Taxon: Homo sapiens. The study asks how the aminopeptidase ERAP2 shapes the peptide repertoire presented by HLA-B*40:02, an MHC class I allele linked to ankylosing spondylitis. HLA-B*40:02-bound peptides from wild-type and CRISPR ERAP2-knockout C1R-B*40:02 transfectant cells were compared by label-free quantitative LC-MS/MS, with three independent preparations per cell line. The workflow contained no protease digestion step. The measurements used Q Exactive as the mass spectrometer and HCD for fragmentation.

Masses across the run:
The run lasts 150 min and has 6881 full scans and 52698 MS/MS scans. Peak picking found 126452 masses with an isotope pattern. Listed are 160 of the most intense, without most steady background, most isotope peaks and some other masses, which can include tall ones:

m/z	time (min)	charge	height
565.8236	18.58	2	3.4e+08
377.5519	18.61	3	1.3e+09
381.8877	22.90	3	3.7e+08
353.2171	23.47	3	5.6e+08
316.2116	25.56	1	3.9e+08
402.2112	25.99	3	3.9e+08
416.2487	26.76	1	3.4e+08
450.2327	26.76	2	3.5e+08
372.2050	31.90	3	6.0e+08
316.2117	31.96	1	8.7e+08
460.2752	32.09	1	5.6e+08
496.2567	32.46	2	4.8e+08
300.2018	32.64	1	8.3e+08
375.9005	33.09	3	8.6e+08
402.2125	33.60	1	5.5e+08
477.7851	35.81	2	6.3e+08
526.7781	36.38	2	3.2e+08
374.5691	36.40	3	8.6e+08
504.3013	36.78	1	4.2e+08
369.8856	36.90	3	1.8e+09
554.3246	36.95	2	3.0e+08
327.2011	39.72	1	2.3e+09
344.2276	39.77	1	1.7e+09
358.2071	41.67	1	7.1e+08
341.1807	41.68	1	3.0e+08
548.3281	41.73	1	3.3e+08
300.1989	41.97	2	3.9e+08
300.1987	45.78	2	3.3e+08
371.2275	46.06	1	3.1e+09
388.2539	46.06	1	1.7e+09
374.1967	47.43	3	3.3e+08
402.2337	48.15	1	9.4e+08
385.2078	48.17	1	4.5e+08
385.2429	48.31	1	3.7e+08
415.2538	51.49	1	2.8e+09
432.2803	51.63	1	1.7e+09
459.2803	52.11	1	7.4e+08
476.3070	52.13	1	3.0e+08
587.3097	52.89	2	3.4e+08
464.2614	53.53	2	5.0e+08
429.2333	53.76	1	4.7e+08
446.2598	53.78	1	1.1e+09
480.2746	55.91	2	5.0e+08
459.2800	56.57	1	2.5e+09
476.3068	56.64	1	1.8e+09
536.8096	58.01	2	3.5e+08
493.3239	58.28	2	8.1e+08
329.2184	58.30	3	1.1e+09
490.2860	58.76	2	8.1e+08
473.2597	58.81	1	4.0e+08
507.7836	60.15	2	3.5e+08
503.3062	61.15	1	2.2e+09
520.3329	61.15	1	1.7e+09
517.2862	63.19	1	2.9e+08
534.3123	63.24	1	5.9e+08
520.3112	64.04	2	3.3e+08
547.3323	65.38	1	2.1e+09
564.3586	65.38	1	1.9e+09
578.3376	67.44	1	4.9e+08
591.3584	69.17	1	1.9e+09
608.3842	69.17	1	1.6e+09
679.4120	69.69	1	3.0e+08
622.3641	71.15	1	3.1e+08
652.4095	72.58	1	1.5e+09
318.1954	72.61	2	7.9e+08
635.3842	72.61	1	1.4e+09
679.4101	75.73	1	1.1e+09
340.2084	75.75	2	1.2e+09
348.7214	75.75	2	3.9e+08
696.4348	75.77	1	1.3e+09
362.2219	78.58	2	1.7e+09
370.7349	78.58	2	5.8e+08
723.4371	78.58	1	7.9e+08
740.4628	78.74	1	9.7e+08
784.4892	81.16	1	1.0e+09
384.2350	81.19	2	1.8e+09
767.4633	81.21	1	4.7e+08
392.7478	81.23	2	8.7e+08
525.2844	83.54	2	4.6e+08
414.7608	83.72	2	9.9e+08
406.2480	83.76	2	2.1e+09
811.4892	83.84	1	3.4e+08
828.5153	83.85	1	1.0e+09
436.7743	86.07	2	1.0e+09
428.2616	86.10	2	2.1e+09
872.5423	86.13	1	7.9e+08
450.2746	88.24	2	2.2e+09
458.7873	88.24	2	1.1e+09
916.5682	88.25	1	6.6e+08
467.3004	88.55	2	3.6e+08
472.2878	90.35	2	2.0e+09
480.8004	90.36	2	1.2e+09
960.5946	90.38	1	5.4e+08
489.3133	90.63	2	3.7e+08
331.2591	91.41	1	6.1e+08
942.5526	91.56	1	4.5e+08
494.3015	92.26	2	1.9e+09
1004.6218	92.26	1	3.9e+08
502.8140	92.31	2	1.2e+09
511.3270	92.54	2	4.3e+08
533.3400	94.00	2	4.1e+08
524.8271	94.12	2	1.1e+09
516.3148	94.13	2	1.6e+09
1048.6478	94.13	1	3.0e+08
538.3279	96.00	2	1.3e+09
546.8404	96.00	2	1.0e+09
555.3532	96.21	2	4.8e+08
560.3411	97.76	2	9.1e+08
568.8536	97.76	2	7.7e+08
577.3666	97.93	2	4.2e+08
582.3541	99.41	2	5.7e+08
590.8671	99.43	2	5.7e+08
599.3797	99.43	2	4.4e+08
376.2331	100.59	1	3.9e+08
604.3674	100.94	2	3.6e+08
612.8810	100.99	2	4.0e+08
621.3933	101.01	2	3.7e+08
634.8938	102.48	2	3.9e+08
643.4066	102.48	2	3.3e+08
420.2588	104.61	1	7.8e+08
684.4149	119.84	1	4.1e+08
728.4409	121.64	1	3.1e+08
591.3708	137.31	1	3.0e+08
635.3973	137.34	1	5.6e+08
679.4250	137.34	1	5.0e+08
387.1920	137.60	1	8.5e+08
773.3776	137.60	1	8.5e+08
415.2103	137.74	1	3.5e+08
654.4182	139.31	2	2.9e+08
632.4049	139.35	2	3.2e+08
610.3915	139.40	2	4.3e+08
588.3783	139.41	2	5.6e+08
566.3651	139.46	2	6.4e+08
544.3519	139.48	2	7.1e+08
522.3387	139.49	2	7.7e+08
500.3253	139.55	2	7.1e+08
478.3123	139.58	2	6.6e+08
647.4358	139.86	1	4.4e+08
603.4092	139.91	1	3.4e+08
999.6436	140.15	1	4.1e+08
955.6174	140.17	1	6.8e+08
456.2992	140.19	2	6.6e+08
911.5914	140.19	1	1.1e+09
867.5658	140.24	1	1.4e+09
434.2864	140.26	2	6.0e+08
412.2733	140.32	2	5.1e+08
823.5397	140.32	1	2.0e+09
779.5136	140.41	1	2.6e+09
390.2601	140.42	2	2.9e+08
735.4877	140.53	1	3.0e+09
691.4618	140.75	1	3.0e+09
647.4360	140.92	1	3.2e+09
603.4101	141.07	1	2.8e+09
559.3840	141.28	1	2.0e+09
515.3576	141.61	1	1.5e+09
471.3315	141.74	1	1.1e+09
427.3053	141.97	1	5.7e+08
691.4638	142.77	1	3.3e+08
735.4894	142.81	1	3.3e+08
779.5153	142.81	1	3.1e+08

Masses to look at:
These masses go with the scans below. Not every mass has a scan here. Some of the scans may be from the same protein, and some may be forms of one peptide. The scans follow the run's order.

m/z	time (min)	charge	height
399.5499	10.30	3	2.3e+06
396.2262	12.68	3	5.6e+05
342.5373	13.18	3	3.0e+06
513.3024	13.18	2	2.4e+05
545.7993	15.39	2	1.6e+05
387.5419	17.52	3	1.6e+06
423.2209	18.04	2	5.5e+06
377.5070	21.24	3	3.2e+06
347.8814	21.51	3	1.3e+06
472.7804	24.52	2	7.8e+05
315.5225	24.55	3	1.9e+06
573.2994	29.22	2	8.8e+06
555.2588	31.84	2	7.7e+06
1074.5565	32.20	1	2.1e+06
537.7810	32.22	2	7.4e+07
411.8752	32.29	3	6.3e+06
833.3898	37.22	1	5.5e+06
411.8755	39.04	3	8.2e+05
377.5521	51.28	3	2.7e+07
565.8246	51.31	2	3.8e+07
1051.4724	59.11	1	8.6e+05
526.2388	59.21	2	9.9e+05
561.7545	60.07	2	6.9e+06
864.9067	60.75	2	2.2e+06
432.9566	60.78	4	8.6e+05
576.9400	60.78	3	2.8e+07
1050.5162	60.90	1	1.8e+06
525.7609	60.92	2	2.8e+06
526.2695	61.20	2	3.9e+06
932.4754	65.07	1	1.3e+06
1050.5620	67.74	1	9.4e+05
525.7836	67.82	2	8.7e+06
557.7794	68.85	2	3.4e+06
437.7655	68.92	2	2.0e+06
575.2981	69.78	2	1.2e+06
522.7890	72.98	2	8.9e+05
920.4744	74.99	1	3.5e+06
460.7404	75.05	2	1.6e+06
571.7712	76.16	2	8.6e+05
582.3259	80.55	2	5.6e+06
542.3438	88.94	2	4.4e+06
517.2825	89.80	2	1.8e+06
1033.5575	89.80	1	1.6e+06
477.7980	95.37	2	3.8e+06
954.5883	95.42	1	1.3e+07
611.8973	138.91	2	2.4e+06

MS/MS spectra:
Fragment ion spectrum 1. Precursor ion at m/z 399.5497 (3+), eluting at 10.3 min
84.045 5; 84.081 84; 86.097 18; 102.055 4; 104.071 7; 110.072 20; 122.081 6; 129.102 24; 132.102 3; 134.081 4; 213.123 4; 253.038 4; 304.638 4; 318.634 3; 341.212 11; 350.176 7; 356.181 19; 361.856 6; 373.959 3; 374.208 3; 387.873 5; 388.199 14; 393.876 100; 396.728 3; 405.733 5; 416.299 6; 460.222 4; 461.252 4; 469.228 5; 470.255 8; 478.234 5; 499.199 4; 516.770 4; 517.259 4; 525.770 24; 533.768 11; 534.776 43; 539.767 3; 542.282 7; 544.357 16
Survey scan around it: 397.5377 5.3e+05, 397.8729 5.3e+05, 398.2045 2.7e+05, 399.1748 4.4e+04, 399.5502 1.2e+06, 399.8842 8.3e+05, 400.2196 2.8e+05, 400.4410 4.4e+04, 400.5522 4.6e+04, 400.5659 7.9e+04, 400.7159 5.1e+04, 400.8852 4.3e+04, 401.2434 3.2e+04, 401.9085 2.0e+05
Candidates, best first:
#1 KEEEHQRKL, near certain, 99%
Source protein: Centrosomal protein CEP57L1 (CEP57L1, Q8IYX8)
Peaks accounted for: imm E-H2O 84.045, imm K-NH3 84.081, imm L/I 86.097, imm E 102.055, imm H 110.072, y1 132.102, b5-NH3^2 318.634, y5^2 341.212, precursor-NH3^3 393.876, y6-H2O^2 396.728, y6^2 405.733, y3 416.299, b7-H2O^2 460.222, y7-H2O^2 461.252, b7^2 469.228, y7^2 470.255, b4-NH3 499.199, y8-H2O^2 525.770, y8^2 534.776, y4 544.357

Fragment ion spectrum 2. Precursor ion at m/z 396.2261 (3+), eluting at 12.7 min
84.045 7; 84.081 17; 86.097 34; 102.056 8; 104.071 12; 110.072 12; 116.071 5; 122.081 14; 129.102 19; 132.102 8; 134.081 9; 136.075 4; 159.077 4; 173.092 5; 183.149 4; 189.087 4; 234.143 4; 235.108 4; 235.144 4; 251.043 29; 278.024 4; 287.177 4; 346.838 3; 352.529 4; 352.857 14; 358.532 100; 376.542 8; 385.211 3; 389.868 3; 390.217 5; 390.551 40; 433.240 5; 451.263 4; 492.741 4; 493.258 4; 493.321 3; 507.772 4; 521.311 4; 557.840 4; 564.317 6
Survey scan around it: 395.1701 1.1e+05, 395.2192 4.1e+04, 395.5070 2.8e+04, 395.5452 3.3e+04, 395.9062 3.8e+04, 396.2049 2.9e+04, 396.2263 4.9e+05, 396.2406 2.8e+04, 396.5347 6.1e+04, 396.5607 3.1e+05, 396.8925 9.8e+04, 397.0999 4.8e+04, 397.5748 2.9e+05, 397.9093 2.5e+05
Candidates, best first:
#1 REKAERERL, very likely, 90%
Source protein: Hydrocephalus-inducing protein homolog (HYDIN, Q4G0P3) (or a close relative)
Peaks accounted for: imm E-H2O 84.045, imm K-NH3 84.081, imm L/I 86.097, imm E 102.056, y1 132.102, b4-H2O^2 234.143, y4^2 287.177, precursor-H2O^3 390.217, precursor-NH3^3 390.551, y7^2 451.263

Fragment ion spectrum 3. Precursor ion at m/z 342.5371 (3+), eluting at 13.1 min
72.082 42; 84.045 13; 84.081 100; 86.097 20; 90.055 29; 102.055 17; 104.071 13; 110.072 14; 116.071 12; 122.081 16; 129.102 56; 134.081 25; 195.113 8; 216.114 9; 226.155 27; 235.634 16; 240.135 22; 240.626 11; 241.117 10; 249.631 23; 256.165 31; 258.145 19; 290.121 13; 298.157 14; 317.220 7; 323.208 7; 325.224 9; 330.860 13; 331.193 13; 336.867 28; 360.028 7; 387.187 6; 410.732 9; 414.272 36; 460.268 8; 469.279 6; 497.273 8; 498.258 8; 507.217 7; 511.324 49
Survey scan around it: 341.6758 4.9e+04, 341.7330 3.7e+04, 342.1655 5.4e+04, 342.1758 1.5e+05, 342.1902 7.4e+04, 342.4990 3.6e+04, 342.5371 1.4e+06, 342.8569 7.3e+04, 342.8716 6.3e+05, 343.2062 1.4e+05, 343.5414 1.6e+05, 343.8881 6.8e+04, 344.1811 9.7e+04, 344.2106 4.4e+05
Candidates, best first:
#1 KEKEPPKVA, near certain, 99%
Source protein: Serine/threonine-protein phosphatase 2A 56 kDa regulatory subunit delta isoform (PPP2R5D, Q14738)
Peaks accounted for: imm V 72.082, imm E-H2O 84.045, imm K-NH3 84.081, y1 90.055, imm E 102.055, int PP 195.113, int PK 226.155, b2-H2O 240.135, b2-NH3 241.117, b4-NH3^2 249.631, y5^2 256.165, b2 258.145, b5-NH3^2 298.157, y3 317.220, int PPK 323.208, int PKV 325.224, precursor-NH3^3 336.867, int EKE 387.187, b7-NH3^2 410.732, y4 414.272, b8-NH3^2 460.268, b4-H2O 497.273, b4-NH3 498.258, y5 511.324

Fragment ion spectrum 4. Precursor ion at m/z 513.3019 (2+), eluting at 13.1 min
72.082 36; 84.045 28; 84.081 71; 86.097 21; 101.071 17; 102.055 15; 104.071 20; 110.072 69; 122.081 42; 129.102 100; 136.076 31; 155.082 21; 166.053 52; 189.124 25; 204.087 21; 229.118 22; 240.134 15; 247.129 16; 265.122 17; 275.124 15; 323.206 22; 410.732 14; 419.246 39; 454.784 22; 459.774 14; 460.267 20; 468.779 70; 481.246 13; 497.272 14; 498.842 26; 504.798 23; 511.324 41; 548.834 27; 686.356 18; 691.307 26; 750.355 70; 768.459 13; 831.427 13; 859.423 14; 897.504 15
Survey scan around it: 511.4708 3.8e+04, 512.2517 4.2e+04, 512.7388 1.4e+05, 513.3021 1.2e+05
Candidates, best first:
#1 KEKEPPKVA, near certain, 99%
Source protein: Serine/threonine-protein phosphatase 2A 56 kDa regulatory subunit delta isoform (PPP2R5D, Q14738)
Peaks accounted for: imm V 72.082, imm E-H2O 84.045, imm K-NH3 84.081, imm E 102.055, y2 189.124, b2-H2O 240.134, int PPK 323.206, b7-NH3^2 410.732, b7^2 419.246, b8-H2O^2 459.774, b8-NH3^2 460.267, b8^2 468.779, b4-H2O 497.272, y5 511.324, y7 768.459, y8 897.504

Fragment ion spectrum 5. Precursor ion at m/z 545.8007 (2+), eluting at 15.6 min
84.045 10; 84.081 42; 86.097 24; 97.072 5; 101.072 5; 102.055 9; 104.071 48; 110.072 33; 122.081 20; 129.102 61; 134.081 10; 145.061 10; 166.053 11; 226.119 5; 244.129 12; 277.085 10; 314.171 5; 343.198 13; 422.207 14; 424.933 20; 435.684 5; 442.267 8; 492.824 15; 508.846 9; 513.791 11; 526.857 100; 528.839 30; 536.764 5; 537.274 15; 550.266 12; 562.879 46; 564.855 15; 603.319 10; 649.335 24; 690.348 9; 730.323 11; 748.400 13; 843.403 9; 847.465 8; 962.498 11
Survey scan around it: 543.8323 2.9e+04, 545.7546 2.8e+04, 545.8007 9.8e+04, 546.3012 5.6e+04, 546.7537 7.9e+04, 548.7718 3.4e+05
Candidates, best first:
#1 KDVVVQKQM[Oxidation], near certain, 99%
Source protein: 26S proteasome non-ATPase regulatory subunit 2 (PSMD2, Q13200)
Peaks accounted for: imm Q-NH3 84.045, imm K-NH3 84.081, imm Q 101.072, y1-CH4SO 102.055, y1 166.053, b2-H2O 226.119, b2 244.129, y2-NH3 277.085, b3 343.198, y3 422.207, b4 442.267, y4 550.266, y5 649.335, y6 748.400, y7 847.465, y8 962.498

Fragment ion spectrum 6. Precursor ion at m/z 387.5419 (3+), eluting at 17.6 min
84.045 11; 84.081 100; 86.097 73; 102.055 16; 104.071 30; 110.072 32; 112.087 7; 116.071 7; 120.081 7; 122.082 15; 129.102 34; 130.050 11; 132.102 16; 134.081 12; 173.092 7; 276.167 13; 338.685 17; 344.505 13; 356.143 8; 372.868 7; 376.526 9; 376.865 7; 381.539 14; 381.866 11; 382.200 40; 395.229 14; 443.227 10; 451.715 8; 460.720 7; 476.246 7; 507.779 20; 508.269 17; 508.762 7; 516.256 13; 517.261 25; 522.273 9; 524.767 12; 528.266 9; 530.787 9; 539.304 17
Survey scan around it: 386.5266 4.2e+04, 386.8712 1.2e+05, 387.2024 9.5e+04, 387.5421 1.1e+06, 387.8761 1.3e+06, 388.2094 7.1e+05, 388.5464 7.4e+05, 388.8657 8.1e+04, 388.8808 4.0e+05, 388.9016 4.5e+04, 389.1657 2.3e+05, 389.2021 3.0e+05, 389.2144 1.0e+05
Candidates, best first: no reliable match

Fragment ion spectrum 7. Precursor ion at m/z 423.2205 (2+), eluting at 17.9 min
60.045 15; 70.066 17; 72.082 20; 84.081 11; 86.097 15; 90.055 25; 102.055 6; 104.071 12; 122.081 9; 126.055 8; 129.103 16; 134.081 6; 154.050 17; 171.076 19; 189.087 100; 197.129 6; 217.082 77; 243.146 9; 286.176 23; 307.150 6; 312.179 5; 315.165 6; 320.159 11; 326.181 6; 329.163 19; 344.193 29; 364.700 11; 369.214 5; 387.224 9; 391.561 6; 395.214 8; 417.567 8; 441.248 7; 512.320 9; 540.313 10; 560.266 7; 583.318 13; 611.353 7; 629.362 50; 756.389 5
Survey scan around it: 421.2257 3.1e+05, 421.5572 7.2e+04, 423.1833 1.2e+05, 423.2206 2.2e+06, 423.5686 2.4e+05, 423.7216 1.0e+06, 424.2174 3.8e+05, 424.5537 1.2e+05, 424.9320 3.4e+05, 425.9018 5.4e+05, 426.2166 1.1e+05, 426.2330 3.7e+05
Candidates, best first:
#1 SEGGKTPVA, very likely, 95%
Source protein: Inhibitor of nuclear factor kappa-B kinase-interacting protein (IKBIP, Q70UQ0)
Peaks accounted for: a1 60.045, imm P 70.066, imm V 72.082, imm K-NH3 84.081, y1 90.055, imm E 102.055, a2 189.087, int PV 197.129, b2 217.082, int GGK 243.146, y3 286.176, b7-H2O^2 320.159, b7^2 329.163, int GGKT 344.193, y4-H2O 369.214, y4 387.224, b6 560.266, y7-H2O 611.353, y7 629.362, b8 756.389

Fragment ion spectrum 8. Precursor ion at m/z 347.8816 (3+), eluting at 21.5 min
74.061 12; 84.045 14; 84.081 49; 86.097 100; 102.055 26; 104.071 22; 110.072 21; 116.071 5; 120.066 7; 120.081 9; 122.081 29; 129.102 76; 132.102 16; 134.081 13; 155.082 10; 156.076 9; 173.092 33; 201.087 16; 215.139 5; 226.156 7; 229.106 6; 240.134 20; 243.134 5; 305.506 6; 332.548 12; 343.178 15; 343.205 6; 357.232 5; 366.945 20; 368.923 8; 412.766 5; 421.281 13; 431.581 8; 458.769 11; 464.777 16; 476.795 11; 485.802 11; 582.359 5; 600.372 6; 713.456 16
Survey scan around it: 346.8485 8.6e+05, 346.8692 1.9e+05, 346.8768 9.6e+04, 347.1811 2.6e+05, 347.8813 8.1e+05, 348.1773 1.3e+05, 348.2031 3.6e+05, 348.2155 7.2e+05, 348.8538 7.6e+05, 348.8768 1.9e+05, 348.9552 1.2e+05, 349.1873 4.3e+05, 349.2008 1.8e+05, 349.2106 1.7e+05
Candidates, best first:
#1 AEKPKVKEI, near certain, 99%
Source protein: DNA (cytosine-5)-methyltransferase 3A (DNMT3A, Q9Y6K1)
Peaks accounted for: imm E-H2O 84.045, imm K-NH3 84.081, imm L/I 86.097, imm E 102.055, y1 132.102, a2 173.092, b2 201.087, y2-H2O 243.134, y6^2 357.232, y7-NH3^2 412.766, y7^2 421.281, y8-H2O^2 476.795, y8^2 485.802, int PKVKE 582.359, y6 713.456

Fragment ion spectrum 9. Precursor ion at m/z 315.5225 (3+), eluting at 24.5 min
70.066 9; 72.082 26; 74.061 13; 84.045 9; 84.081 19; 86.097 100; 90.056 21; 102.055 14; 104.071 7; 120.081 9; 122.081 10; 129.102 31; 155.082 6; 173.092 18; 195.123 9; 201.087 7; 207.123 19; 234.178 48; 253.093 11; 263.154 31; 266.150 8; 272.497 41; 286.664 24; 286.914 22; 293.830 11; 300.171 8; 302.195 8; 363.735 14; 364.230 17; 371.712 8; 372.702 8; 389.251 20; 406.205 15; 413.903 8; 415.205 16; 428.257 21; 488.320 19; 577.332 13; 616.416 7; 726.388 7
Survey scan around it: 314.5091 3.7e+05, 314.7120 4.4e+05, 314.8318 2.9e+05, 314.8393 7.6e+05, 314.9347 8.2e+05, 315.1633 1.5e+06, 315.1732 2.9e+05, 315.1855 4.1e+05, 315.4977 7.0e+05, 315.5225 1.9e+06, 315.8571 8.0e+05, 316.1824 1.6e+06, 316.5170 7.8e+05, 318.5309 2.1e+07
Candidates, best first:
#1 AEQKVTRL, near certain, 99%
Source protein: Early endosome antigen 1 (EEA1, Q15075)
Peaks accounted for: imm V 72.082, imm T 74.061, imm E-H2O 84.045, imm K-NH3 84.081, imm L/I 86.097, imm E 102.055, a2 173.092, b2 201.087, y6-H2O^2 363.735, y6-NH3^2 364.230, y3 389.251, y7-H2O^2 428.257, y4 488.320, y5 616.416

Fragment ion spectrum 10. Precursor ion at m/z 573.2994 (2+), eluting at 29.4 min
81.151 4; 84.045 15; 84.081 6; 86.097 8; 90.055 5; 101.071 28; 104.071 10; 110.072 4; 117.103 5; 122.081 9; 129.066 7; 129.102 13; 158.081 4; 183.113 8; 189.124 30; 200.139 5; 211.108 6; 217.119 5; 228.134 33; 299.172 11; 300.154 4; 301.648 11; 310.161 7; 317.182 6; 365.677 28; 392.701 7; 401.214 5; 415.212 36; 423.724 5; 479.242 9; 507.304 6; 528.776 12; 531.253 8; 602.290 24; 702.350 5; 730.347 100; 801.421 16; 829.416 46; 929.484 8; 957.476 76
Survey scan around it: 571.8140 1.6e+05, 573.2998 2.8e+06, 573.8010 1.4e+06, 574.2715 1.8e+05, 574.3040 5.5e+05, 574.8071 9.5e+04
Candidates, best first:
#1 RESTGAQVQVA, near certain, 99%
Source protein: Poly(rC)-binding protein 1 (PCBP1, Q15365) (or a close relative)
Peaks accounted for: imm E-H2O 84.045, y1 90.055, imm Q 101.071, int GA 129.066, y2 189.124, int QV-CO 200.139, int QV 228.134, y3-H2O 299.172, y3-NH3 300.154, b6^2 301.648, y3 317.182, b7^2 365.677, b8^2 415.212, b9^2 479.242, b10^2 528.776, b5 531.253, b6 602.290, a7 702.350, b7 730.347, a8 801.421, b8 829.416, a9 929.484, b9 957.476

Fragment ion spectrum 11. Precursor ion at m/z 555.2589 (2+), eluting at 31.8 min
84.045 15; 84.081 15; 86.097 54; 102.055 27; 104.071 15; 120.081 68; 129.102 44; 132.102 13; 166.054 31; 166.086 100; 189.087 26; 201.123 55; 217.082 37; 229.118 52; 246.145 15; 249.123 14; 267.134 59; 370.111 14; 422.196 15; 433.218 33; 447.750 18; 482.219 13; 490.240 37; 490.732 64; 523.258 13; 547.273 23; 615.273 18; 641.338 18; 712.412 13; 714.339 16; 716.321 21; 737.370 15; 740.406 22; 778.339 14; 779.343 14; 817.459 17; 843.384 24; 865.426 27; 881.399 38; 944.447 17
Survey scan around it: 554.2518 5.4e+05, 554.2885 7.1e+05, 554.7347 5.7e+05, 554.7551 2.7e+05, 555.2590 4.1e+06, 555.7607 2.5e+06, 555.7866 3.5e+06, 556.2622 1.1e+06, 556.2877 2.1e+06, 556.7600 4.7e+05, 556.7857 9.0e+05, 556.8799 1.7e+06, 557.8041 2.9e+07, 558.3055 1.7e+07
Candidates, best first:
#1 VEKQDNETF, near certain, 99%
Source protein: Cytohesin-interacting protein (CYTIP, O60759)
Peaks accounted for: imm E-H2O 84.045, imm K-NH3 84.081, imm E 102.055, imm F 120.081, y1 166.086, a2 201.123, b2 229.118, y2-H2O 249.123, y2 267.134, b7^2 422.196, b6 714.339, b7 843.384, y7 881.399

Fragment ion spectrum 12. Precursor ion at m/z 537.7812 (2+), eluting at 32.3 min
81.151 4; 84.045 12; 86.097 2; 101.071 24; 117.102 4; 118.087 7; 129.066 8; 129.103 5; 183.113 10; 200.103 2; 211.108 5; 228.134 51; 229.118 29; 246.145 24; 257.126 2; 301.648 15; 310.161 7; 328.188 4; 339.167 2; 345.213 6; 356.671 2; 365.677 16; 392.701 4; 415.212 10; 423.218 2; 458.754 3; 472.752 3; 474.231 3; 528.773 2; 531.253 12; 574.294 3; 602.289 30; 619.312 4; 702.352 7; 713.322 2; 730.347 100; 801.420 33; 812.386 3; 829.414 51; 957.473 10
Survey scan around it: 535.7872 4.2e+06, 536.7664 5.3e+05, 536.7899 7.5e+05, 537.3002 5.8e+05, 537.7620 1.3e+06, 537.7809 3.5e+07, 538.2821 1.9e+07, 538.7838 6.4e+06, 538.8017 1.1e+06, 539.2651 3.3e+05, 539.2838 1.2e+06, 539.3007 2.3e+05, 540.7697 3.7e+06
Relative to scan 10, this peptide measures about 71.04 Da lighter. Shared peaks include that scan's b5, b6, b6^2, b7, b7^2, b8, b8^2 and b9. Shifted by that mass: scan 10's y2 to 118.087 (y1 here), y3 to 246.145 (y2 here).
Candidates, best first:
#1 RESTGAQVQV, near certain, 99%
Source protein: Poly(rC)-binding protein 1 (PCBP1, Q15365) (or a close relative)
Peaks accounted for: imm E-H2O 84.045, imm Q 101.071, y1 118.087, int GA 129.066, int AQ 200.103, y2-H2O 228.134, y2-NH3 229.118, y2 246.145, b5-H2O^2 257.126, b6^2 301.648, y3-NH3 328.188, y3 345.213, b7-H2O^2 356.671, b7^2 365.677, b8^2 415.212, b4 474.231, precursor-H2O^2 528.773, b5 531.253, a6 574.294, b6 602.289, a7 702.352, b7-NH3 713.322, b7 730.347, a8 801.420, b8-NH3 812.386, b8 829.414, b9 957.473

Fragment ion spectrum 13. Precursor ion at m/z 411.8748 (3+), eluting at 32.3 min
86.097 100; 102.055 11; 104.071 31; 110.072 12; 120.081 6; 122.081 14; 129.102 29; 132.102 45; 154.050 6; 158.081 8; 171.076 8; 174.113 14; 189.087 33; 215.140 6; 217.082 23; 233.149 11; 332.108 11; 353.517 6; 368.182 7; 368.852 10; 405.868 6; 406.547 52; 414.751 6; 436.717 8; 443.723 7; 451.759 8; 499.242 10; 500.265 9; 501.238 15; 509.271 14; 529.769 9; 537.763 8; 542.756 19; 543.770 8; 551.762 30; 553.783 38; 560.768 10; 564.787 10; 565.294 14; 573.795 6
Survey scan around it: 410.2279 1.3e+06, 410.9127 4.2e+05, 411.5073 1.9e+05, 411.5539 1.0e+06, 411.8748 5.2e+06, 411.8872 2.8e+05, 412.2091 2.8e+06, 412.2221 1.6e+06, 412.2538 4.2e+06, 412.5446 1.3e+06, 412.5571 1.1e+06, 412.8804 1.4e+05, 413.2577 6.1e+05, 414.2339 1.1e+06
Candidates, best first:
#1 SEDKKFHETL, near certain, 99%
Source protein: HAUS augmin-like complex subunit 4 (HAUS4, Q9H6D7)
Peaks accounted for: imm L/I 86.097, imm E 102.055, imm H 110.072, imm F 120.081, y1 132.102, a2 189.087, y2-H2O 215.140, b2 217.082, y2 233.149, b3 332.108, b6^2 368.182, precursor-H2O^3 405.868, b7^2 436.717, y7^2 451.759, y8-H2O^2 500.265, b8^2 501.238, y8^2 509.271, b9-H2O^2 542.756, b9^2 551.762, y9-H2O^2 564.787, y9^2 573.795

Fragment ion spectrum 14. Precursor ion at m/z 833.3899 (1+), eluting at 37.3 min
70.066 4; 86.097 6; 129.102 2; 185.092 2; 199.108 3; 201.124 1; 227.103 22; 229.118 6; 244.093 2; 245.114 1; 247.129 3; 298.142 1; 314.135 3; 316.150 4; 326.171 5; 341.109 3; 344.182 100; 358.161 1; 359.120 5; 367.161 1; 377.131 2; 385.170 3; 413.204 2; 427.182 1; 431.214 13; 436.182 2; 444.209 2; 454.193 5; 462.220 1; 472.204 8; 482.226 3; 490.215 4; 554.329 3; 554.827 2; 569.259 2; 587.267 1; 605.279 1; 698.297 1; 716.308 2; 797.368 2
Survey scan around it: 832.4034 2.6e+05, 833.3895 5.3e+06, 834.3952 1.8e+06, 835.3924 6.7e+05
Candidates, best first:
#1 IDSSSPEV, likely, 70%
#2 DISSSPEV, long shot, 30%
The evidence is split between these peptides.
Source protein: Poly(rC)-binding protein 1 (PCBP1, Q15365), if the peptide is right
Peaks accounted for, assuming the first: imm P 70.066, imm L/I 86.097, int SP 185.092, int PE-CO 199.108, a2 201.124, int PE 227.103, b2 229.118, y2 247.129, int SPE 314.135, b3 316.150, y3-H2O 326.171, y3 344.182, int DSSS 377.131, b4-H2O 385.170, y4-H2O 413.204, y4 431.214, a5 462.220, b5-H2O 472.204, b5 490.215, b6-H2O 569.259, b6 587.267, y6 605.279, b7-H2O 698.297, b7 716.308

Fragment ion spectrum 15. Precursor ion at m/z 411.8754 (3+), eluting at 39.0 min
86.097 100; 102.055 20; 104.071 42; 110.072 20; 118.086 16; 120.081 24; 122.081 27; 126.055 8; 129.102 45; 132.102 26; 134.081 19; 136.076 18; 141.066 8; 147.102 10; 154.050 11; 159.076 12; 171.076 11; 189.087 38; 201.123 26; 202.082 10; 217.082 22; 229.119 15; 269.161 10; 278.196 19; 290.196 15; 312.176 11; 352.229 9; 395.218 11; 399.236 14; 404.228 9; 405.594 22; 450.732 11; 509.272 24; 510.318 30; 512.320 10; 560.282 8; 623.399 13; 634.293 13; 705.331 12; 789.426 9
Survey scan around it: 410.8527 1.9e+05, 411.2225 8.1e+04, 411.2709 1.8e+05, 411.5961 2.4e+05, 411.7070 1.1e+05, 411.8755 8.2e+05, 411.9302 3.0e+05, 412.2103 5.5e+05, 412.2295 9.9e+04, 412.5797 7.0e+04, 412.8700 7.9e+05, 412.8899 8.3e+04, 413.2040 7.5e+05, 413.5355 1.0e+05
Candidates, best first:
#1 SEVETKYQHL, near certain, 99%
Source protein: Early endosome antigen 1 (EEA1, Q15075)
Peaks accounted for: imm L/I 86.097, imm E 102.055, imm H 110.072, y1 132.102, imm Y 136.076, a2 189.087, b2 217.082, y2 269.161, y6^2 395.218, y7-H2O^2 450.732, y8^2 509.272, y4 560.282, y6 789.426

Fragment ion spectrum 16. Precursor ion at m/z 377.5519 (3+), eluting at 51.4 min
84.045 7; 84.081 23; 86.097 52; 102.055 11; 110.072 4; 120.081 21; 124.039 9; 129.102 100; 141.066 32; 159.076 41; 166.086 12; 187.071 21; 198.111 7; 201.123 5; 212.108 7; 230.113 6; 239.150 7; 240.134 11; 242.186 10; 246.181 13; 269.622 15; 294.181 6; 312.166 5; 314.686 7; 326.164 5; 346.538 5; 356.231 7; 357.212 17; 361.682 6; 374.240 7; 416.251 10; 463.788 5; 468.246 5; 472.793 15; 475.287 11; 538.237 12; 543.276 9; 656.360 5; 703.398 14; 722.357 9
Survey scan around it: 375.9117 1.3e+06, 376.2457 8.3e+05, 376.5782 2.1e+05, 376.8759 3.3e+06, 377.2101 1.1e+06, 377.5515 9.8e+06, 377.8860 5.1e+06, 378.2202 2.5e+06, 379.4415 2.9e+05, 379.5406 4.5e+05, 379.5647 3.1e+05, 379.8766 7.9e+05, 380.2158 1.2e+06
Candidates, best first:
#1 GELKDLTQKV, near certain, 99%
Source protein: Small kinetochore-associated protein (KNSTRN, Q9Y448)
Peaks accounted for: imm E-H2O 84.045, imm K-NH3 84.081, imm L/I 86.097, imm E 102.055, a2 159.076, b2 187.071, y2 246.181, y3-H2O 356.231, y3-NH3 357.212, y3 374.240, y7^2 416.251, y8-H2O^2 463.788, y8^2 472.793, y4 475.287, b5 543.276, b6 656.360, y6 703.398

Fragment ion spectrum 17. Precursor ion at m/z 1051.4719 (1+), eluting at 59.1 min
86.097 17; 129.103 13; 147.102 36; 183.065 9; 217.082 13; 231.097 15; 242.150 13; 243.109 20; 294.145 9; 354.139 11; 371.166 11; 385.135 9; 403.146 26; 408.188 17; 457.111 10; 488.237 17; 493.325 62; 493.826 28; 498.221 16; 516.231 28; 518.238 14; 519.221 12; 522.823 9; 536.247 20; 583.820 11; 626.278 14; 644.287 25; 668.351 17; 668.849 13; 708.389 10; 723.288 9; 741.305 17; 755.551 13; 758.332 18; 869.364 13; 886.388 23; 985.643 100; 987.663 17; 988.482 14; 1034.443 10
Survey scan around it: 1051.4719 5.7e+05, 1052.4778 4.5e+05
Candidates, best first:
#1 SEADLQNQF, near certain, 99%
Source protein: Nucleolar protein 8 (NOL8, Q76FK4)
Peaks accounted for: imm L/I 86.097, b2 217.082, y2 294.145, int QNQ 371.166, b4-H2O 385.135, b4 403.146, y3 408.188, a5 488.237, b5-H2O 498.221, b5 516.231, y4-H2O 518.238, y4-NH3 519.221, y4 536.247, b6-H2O 626.278, b6 644.287, b7-NH3 741.305, b7 758.332, b8-NH3 869.364, b8 886.388, precursor-NH3 1034.443

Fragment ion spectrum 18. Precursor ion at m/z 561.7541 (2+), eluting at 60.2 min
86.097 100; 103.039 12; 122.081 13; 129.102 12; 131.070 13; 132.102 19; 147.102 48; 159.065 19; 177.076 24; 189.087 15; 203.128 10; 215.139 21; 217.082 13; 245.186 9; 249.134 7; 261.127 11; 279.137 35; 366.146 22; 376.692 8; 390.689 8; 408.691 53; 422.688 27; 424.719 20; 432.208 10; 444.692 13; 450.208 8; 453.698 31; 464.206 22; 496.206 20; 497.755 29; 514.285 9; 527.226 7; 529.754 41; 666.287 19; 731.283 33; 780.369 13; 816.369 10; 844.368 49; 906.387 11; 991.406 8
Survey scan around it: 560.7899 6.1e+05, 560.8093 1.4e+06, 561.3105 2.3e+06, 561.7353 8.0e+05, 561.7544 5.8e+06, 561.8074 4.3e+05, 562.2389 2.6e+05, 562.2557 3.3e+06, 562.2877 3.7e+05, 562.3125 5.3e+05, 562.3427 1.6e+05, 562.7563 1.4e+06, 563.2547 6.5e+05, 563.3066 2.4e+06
Candidates, best first: unknown

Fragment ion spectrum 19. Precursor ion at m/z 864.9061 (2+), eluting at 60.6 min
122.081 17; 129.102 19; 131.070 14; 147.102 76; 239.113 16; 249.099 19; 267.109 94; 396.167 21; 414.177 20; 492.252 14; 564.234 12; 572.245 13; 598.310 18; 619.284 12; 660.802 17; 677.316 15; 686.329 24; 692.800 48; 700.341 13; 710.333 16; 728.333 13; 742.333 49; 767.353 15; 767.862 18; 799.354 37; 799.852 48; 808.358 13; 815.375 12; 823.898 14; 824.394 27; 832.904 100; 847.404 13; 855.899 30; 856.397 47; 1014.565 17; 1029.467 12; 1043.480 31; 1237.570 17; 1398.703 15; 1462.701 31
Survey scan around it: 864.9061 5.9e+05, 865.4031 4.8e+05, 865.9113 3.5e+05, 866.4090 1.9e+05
Candidates, best first:
#1 HEFSAKDIDGHM[Oxidation]VNL, near certain, 99%
Source protein: Phospholipid hydroperoxide glutathione peroxidase GPX4 (GPX4, P36969)
Peaks accounted for: a2 239.113, b2-H2O 249.099, b2 267.109, b3-H2O 396.167, b3 414.177, y4 492.252, b5 572.245, b11^2 619.284, y6 686.329, b12^2 692.800, b6 700.341, b13^2 742.333, b14^2 799.354, b14^2 iso1 799.852, b7 815.375, precursor-CH4SO^2 832.904, precursor-H2O^2 855.899, precursor-NH3^2 856.397, y9 1029.467, b9 1043.480, b11 1237.570, y13-CH4SO 1398.703, y13 1462.701

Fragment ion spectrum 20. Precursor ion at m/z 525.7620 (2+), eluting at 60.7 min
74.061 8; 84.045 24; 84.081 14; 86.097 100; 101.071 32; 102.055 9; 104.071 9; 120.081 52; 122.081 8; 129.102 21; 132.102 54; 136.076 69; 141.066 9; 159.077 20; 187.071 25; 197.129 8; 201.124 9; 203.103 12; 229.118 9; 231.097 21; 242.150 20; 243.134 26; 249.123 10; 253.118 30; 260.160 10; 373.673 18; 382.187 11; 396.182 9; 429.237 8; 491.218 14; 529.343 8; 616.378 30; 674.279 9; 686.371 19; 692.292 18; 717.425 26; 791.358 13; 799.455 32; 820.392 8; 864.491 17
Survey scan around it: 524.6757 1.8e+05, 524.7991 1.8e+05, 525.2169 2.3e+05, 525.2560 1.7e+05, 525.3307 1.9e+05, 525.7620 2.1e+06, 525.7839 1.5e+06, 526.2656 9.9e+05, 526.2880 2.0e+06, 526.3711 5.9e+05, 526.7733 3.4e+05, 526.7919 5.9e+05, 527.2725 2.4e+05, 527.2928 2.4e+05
Candidates, best first:
#1 TEIM[Oxidation]SNVQL, near certain, 99%
Source protein: 26S proteasome non-ATPase regulatory subunit 2 (PSMD2, Q13200)
Peaks accounted for: a1 74.061, imm E-H2O 84.045, imm L/I 86.097, imm Q 101.071, imm E 102.055, y1 132.102, a2 203.103, b2 231.097, y2-H2O 242.150, y2-NH3 243.134, y2 260.160, b4 491.218, b6-H2O 674.279, b6 692.292, b7 791.358

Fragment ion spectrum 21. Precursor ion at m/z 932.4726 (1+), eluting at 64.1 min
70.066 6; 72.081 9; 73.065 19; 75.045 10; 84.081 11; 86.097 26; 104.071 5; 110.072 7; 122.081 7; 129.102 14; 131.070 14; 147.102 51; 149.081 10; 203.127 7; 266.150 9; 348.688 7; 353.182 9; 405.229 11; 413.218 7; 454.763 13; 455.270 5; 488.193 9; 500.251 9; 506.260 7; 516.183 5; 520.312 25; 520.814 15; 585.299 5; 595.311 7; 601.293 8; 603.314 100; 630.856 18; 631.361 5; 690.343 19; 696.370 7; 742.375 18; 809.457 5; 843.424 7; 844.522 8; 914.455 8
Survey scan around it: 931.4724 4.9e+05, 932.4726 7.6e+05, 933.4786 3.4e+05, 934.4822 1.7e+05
Candidates, best first:
#1 IESPPAFTA, near certain, 99%
Source protein: Transcriptional adapter 1 (TADA1, Q96BN2)
Peaks accounted for: imm P 70.066, imm L/I 86.097, int PPA 266.150, int SPPA 353.182, int PPAF 413.218, y5 506.260, y6-H2O 585.299, b6 595.311, y6 603.314, y7 690.343, b7 742.375, b8 843.424, precursor-H2O 914.455

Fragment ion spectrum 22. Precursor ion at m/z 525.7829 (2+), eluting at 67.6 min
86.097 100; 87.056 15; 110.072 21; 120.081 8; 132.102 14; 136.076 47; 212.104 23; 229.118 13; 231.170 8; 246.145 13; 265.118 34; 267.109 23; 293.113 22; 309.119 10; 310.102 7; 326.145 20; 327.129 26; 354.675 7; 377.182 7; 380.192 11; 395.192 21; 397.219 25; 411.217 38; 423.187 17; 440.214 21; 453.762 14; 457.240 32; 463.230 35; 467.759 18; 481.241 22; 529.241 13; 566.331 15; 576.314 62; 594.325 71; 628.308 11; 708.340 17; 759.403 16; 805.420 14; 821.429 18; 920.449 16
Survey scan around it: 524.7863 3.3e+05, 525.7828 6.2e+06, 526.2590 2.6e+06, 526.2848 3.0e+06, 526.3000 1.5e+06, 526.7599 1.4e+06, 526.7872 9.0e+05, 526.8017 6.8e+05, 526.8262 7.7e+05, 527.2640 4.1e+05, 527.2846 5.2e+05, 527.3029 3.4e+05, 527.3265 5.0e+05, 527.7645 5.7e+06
Candidates, best first:
#1 HELTIPNNL, near certain, 99%
Source protein: Poly(rC)-binding protein 1 (PCBP1, Q15365)
Peaks accounted for: imm L/I 86.097, imm N 87.056, imm H 110.072, y1 132.102, int PN 212.104, y2-NH3 229.118, y2 246.145, b2 267.109, int PNN 326.145, b3 380.192, y4-NH3 440.214, y4 457.240, b4-H2O 463.230, b4 481.241, a5 566.331, b5-H2O 576.314, b5 594.325, b7 805.420

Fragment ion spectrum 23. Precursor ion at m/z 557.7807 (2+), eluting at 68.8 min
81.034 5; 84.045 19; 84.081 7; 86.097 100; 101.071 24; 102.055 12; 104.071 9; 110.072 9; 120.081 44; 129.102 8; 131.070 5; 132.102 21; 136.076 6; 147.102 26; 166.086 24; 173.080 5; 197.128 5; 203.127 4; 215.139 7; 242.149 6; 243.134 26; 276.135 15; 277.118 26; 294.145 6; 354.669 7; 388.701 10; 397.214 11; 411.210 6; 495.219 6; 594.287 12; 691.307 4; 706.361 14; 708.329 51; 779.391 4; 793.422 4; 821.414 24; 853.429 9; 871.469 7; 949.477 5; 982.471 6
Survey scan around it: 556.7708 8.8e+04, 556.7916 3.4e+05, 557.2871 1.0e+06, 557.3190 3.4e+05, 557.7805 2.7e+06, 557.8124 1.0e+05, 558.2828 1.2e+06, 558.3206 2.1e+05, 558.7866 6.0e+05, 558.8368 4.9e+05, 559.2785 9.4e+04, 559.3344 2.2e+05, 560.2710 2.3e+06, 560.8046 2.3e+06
Candidates, best first:
#1 LEHDVNIQF, near certain, 99%
Source protein: Vigilin (HDLBP, Q00341)
Peaks accounted for: imm E-H2O 84.045, imm L/I 86.097, imm Q 101.071, imm E 102.055, imm H 110.072, imm F 120.081, y1 166.086, a2 215.139, int IQ 242.149, b2 243.134, y2-H2O 276.135, y2-NH3 277.118, y2 294.145, b6^2 354.669, b7^2 411.210, b4 495.219, b5 594.287, b6-NH3 691.307, b6 708.329, a7 793.422, b7 821.414, b8 949.477

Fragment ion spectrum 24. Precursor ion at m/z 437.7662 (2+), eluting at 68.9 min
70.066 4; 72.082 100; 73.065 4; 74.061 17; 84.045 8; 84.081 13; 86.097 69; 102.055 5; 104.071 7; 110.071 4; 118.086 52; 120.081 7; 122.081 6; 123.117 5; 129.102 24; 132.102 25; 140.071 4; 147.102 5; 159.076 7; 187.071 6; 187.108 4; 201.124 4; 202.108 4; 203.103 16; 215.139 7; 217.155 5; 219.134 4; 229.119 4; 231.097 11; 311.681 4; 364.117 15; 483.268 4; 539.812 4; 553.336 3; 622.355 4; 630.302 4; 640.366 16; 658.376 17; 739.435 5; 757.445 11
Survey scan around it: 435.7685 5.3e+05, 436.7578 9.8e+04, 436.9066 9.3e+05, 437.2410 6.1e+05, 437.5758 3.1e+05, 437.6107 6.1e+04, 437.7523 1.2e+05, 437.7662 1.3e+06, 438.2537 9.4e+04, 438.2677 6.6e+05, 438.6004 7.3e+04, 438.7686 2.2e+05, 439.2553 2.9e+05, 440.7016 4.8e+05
Candidates, best first:
#1 DLLKTSVV, toss-up, 40%
#2 KDILTSVV, long shot, 5%
#3 something unlisted, toss-up, 55%
The evidence is split between these peptides.
Peaks accounted for, assuming the first: imm V 72.082, imm T 74.061, imm K-NH3 84.081, imm L/I 86.097, y1 118.086, int SV 187.108, a2 201.124, y2 217.155, b2 229.119, b5-H2O 553.336, b6-H2O 640.366, b6 658.376, b7-H2O 739.435, b7 757.445

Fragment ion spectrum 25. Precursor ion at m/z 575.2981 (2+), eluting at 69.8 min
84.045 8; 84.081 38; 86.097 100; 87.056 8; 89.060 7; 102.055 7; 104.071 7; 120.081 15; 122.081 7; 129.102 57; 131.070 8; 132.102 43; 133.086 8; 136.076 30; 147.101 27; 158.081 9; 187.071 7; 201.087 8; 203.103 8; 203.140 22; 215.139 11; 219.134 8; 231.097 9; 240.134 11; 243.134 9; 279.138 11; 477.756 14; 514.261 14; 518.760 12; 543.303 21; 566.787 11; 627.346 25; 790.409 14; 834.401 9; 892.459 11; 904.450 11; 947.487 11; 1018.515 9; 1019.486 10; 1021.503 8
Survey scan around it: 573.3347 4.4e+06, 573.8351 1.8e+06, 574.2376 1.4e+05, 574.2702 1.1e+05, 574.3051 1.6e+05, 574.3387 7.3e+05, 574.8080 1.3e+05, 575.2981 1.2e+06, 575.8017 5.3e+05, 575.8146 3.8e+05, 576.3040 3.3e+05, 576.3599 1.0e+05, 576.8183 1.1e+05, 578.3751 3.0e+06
Candidates, best first:
#1 KEEAREKM[Oxidation]L, toss-up, 60%
#2 something unlisted, toss-up, 40%
Peaks accounted for: imm E-H2O 84.045, imm K-NH3 84.081, imm L/I 86.097, imm E 102.055, y1 132.102, y2-CH4SO 215.139, b2-H2O 240.134, y2 279.138, precursor-CH4SO^2 543.303, precursor-NH3^2 566.787, y7 892.459, b8 1018.515, y8 1021.503

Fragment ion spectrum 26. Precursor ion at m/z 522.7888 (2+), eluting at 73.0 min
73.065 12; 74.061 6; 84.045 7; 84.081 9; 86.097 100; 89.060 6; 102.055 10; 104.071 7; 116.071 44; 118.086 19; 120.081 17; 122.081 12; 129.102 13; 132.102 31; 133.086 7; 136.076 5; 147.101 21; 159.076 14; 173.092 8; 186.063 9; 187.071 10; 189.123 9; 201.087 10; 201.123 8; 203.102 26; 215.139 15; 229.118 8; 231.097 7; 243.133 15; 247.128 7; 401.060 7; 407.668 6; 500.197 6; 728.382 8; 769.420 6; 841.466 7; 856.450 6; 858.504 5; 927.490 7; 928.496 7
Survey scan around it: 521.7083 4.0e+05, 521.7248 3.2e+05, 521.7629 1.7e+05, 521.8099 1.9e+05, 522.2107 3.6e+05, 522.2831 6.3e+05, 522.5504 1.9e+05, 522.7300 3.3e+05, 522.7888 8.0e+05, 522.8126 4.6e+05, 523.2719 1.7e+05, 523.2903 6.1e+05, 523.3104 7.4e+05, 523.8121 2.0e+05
Candidates, best first:
#1 GELERALSAV, very likely, 90%
Source protein: Golgin subfamily A member 2 (GOLGA2, Q08379) (or a close relative)
Peaks accounted for: imm E-H2O 84.045, imm L/I 86.097, imm E 102.055, y1 118.086, a2 159.076, b2 187.071, y2 189.123, b7 769.420, b8 856.450, y8 858.504, b9 927.490, b9 iso1 928.496

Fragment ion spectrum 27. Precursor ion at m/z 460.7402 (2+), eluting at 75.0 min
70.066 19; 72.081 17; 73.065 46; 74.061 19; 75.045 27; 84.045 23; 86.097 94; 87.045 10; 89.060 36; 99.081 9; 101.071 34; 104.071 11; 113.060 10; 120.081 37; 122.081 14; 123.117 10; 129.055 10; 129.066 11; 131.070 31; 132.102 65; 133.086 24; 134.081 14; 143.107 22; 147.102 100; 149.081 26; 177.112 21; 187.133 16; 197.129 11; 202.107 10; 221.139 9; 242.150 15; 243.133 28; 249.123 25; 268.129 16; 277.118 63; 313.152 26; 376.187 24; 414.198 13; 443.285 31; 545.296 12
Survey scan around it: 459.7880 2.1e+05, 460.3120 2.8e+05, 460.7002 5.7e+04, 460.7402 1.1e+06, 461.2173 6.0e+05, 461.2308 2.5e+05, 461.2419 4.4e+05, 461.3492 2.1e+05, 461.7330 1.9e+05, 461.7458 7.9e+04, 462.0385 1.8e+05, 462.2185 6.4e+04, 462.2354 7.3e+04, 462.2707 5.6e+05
Candidates, best first:
#1 FEVPSTQL, very likely, 90%
Source protein: Small ribosomal subunit protein mS27 (MRPS27, Q92552)
Peaks accounted for: imm P 70.066, imm V 72.081, imm T 74.061, imm E-H2O 84.045, imm L/I 86.097, imm Q 101.071, imm F 120.081, y1 132.102, y2-H2O 242.150, y2-NH3 243.133, a2 249.123, b2 277.118, b3 376.187, int PSTQ 414.198, y5 545.296

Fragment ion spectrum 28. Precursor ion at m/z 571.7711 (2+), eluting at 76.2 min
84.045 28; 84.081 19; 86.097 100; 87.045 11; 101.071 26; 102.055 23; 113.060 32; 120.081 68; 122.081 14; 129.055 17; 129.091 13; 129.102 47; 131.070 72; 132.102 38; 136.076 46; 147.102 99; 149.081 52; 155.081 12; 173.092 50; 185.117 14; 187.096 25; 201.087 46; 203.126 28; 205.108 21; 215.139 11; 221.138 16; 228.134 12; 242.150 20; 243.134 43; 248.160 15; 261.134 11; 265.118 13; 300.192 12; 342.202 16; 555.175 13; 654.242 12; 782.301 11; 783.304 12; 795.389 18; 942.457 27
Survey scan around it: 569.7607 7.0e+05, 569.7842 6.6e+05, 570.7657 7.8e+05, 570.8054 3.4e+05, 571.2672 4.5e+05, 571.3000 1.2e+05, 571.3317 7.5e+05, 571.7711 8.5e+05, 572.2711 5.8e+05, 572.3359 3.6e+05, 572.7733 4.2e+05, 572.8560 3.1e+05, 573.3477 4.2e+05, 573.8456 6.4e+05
Candidates, best first:
#1 AEFGDFDIKT, very likely, 90%
Source protein: PHD finger protein 6 (PHF6, Q8IWS0)
Peaks accounted for: imm E-H2O 84.045, imm K-NH3 84.081, imm L/I 86.097, y1-H2O 102.055, imm F 120.081, a2 173.092, b2 201.087, y2 248.160, b7 782.301, b7 iso1 783.304, y7 795.389, y8 942.457

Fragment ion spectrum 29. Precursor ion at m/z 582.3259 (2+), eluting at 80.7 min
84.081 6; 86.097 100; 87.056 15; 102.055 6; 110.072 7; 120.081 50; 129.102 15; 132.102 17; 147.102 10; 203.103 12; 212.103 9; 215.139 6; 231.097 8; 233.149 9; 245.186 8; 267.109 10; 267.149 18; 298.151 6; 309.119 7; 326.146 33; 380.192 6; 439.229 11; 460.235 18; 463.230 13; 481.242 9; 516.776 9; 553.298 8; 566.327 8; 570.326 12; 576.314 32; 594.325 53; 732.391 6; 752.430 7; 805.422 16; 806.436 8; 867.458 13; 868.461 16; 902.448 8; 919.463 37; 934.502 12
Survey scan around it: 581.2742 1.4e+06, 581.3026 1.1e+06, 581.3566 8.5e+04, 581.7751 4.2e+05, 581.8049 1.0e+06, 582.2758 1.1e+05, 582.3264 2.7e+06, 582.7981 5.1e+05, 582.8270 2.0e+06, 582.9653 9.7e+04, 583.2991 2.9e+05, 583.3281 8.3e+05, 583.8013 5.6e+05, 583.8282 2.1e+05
Compared with scan 22, this peptide measures about 113.09 Da heavier. Recurring here: scan 22's b2, b3, b4, b5, b7 and y1. Moved by the same mass: scan 22's y4 to 570.326 (y5 here).
Candidates, best first:
#1 HELTIPNNLI, near certain, 99%
Source protein: Poly(rC)-binding protein 1 (PCBP1, Q15365)
Peaks accounted for: imm L/I 86.097, imm N 87.056, imm E 102.055, imm H 110.072, y1 132.102, int PN 212.103, int LT 215.139, y2 245.186, b2 267.109, int PNN 326.146, b3 380.192, int IPNN 439.229, b8^2 460.235, b4-H2O 463.230, b4 481.242, b9^2 516.776, y5-NH3 553.298, a5 566.327, y5 570.326, b5-H2O 576.314, b5 594.325, b7 805.422, b8 919.463

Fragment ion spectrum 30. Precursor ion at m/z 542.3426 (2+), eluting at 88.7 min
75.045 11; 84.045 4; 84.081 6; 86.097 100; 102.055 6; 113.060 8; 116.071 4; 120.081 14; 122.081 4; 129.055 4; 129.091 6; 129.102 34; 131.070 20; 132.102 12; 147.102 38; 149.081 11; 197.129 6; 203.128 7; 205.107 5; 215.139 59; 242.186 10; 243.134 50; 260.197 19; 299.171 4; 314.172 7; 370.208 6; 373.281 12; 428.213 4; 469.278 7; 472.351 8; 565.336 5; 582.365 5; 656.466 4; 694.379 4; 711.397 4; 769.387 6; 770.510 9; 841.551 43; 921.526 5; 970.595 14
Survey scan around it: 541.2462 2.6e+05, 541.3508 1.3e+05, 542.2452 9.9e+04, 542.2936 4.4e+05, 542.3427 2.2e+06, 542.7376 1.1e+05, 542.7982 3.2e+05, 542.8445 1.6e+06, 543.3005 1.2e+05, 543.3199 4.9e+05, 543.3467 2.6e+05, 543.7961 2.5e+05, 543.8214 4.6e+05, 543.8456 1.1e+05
Candidates, best first:
#1 LEANLAVLKL, near certain, 99%
Source protein: Eukaryotic translation initiation factor 3 subunit K (EIF3K, Q9UBQ5)
Peaks accounted for: imm E-H2O 84.045, imm K-NH3 84.081, imm L/I 86.097, imm E 102.055, y1 132.102, a2 215.139, y2-H2O 242.186, b2 243.134, y2 260.197, int ANL 299.171, b3 314.172, int ANLA 370.208, y3 373.281, b4 428.213, y4 472.351, y6 656.466, b7-NH3 694.379, b7 711.397, y7 770.510, y8 841.551, y9 970.595

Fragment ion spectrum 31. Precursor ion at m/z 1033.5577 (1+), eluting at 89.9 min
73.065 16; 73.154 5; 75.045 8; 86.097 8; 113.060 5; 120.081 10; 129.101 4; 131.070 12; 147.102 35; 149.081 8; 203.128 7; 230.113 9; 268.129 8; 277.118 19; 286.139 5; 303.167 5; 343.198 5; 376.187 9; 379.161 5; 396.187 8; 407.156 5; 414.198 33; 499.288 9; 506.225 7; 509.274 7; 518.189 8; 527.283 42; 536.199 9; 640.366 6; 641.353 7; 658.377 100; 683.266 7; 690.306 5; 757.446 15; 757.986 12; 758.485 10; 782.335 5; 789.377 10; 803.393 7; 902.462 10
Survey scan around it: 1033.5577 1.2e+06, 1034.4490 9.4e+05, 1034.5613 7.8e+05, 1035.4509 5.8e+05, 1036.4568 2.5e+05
Against scan 27, this peptide measures about 113.08 Da heavier. Shared peaks include that scan's b2 and b3. Moved by the same mass: scan 27's y5 to 658.377 (y6 here).
Candidates, best first:
#1 FEVPSTQLL, near certain, 99%
Source protein: Small ribosomal subunit protein mS27 (MRPS27, Q92552)
Peaks accounted for: imm L/I 86.097, imm F 120.081, int PST-H2O 268.129, b2 277.118, int PST 286.139, int TQL 343.198, b3 376.187, int PSTQ 414.198, int PSTQL 527.283, y6-H2O 640.366, y6-NH3 641.353, y6 658.377, y7 757.446, b7 789.377, b8 902.462

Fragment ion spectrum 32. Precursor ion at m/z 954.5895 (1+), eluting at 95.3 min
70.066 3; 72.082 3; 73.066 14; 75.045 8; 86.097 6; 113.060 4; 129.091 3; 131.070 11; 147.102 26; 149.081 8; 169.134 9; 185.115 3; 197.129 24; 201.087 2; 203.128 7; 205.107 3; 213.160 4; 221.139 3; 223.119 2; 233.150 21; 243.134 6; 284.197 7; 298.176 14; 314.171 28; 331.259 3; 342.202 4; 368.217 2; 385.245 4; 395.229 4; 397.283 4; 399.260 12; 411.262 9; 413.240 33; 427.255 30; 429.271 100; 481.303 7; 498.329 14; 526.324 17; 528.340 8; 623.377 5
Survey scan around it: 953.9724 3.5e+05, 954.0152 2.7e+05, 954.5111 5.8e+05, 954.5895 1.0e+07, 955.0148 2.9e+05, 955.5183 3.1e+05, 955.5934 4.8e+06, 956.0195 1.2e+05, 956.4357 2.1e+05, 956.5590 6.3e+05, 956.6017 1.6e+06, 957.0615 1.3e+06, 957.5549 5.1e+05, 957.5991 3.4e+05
Candidates, best first:
#1 LEALVPVTI, near certain, 99%
Source protein: Vigilin (HDLBP, Q00341)
Peaks accounted for: imm P 70.066, imm V 72.082, imm L/I 86.097, int VP-CO 169.134, int VP 197.129, int EA 201.087, int LV 213.160, y2 233.150, b2 243.134, int ALV 284.197, int PVT 298.176, b3 314.171, a4 399.260, y4-H2O 411.262, int EALV 413.240, b4 427.255, y4 429.271, a5 498.329, b5 526.324, y5 528.340, b6 623.377

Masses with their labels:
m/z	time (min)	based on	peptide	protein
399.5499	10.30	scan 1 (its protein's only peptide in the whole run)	KEEEHQRKL	CEP57L1 (rests on one peptide)
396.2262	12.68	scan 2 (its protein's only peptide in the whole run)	REKAERERL	HYDIN (or a close relative) (rests on one peptide)
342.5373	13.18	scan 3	KEKEPPKVA	PPP2R5D
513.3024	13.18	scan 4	KEKEPPKVA	PPP2R5D
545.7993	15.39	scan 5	KDVVVQKQM[Oxidation]	PSMD2
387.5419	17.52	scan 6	unassigned	-
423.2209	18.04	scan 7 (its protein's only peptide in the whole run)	SEGGKTPVA	IKBIP (rests on one peptide)
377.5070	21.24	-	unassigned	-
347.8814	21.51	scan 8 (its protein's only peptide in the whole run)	AEKPKVKEI	DNMT3A (rests on one peptide)
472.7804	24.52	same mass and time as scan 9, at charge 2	AEQKVTRL	EEA1
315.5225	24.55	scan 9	AEQKVTRL	EEA1
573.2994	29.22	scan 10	RESTGAQVQVA	PCBP1 (or a close relative)
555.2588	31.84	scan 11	VEKQDNETF	CYTIP
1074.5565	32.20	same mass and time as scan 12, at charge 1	RESTGAQVQV	PCBP1 (or a close relative)
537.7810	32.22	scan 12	RESTGAQVQV	PCBP1 (or a close relative)
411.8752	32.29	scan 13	SEDKKFHETL	HAUS4
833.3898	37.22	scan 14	IDSSSPEV (uncertain)	PCBP1, if the peptide is right
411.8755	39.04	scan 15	SEVETKYQHL	EEA1
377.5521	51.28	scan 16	GELKDLTQKV	KNSTRN
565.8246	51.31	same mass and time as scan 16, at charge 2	GELKDLTQKV	KNSTRN
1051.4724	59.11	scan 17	SEADLQNQF	NOL8
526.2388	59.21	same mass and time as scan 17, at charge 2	SEADLQNQF	NOL8
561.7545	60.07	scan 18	unassigned	-
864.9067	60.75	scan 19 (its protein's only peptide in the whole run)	HEFSAKDIDGHM[Oxidation]VNL	GPX4 (rests on one peptide)
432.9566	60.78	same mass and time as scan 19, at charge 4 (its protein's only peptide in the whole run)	HEFSAKDIDGHM[Oxidation]VNL	GPX4 (rests on one peptide)
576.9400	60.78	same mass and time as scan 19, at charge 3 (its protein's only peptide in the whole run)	HEFSAKDIDGHM[Oxidation]VNL	GPX4 (rests on one peptide)
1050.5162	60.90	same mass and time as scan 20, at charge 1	TEIM[Oxidation]SNVQL	PSMD2
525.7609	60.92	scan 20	TEIM[Oxidation]SNVQL	PSMD2
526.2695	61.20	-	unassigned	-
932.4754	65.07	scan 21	IESPPAFTA	TADA1
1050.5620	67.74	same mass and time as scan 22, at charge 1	HELTIPNNL	PCBP1
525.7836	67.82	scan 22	HELTIPNNL	PCBP1
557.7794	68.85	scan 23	LEHDVNIQF	HDLBP
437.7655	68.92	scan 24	DLLKTSVV (only a guess)	-
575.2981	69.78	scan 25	KEEAREKM[Oxidation]L (uncertain)	-
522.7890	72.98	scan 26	GELERALSAV	GOLGA2 (or a close relative)
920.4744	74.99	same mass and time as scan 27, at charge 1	FEVPSTQL	MRPS27
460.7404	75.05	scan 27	FEVPSTQL	MRPS27
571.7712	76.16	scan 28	AEFGDFDIKT	PHF6
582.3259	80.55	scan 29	HELTIPNNLI	PCBP1
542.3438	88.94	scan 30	LEANLAVLKL	EIF3K
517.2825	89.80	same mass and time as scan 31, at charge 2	FEVPSTQLL	MRPS27
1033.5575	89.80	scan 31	FEVPSTQLL	MRPS27
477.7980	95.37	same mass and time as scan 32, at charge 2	LEALVPVTI	HDLBP
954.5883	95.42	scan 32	LEALVPVTI	HDLBP
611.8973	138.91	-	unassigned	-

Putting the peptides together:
- Scans 5 and 20: 2 peptides of 26S proteasome non-ATPase regulatory subunit 2 (PSMD2, Q13200). These scans cover residues 286-294 and 318-326 of its 908 residues.
- Scans 9 and 15: 2 peptides of Early endosome antigen 1 (EEA1, Q15075). These scans cover residues 189-196 and 382-391 of its 1411 residues.
- Scans 10, 12, 22 and 29: 4 peptides of Poly(rC)-binding protein 1 (PCBP1, Q15365). These scans cover residues 124-134 and 282-291 of its 356 residues. 2 of the peptides could also come from a close relative. Scan 14 may belong here too.
- Scans 23 and 32: 2 peptides of Vigilin (HDLBP, Q00341). These scans cover residues 967-975 and 1080-1088 of its 1268 residues.
- Scans 27 and 31: 2 peptides of Small ribosomal subunit protein mS27 (MRPS27, Q92552). These scans cover residues 173-181 of its 414 residues.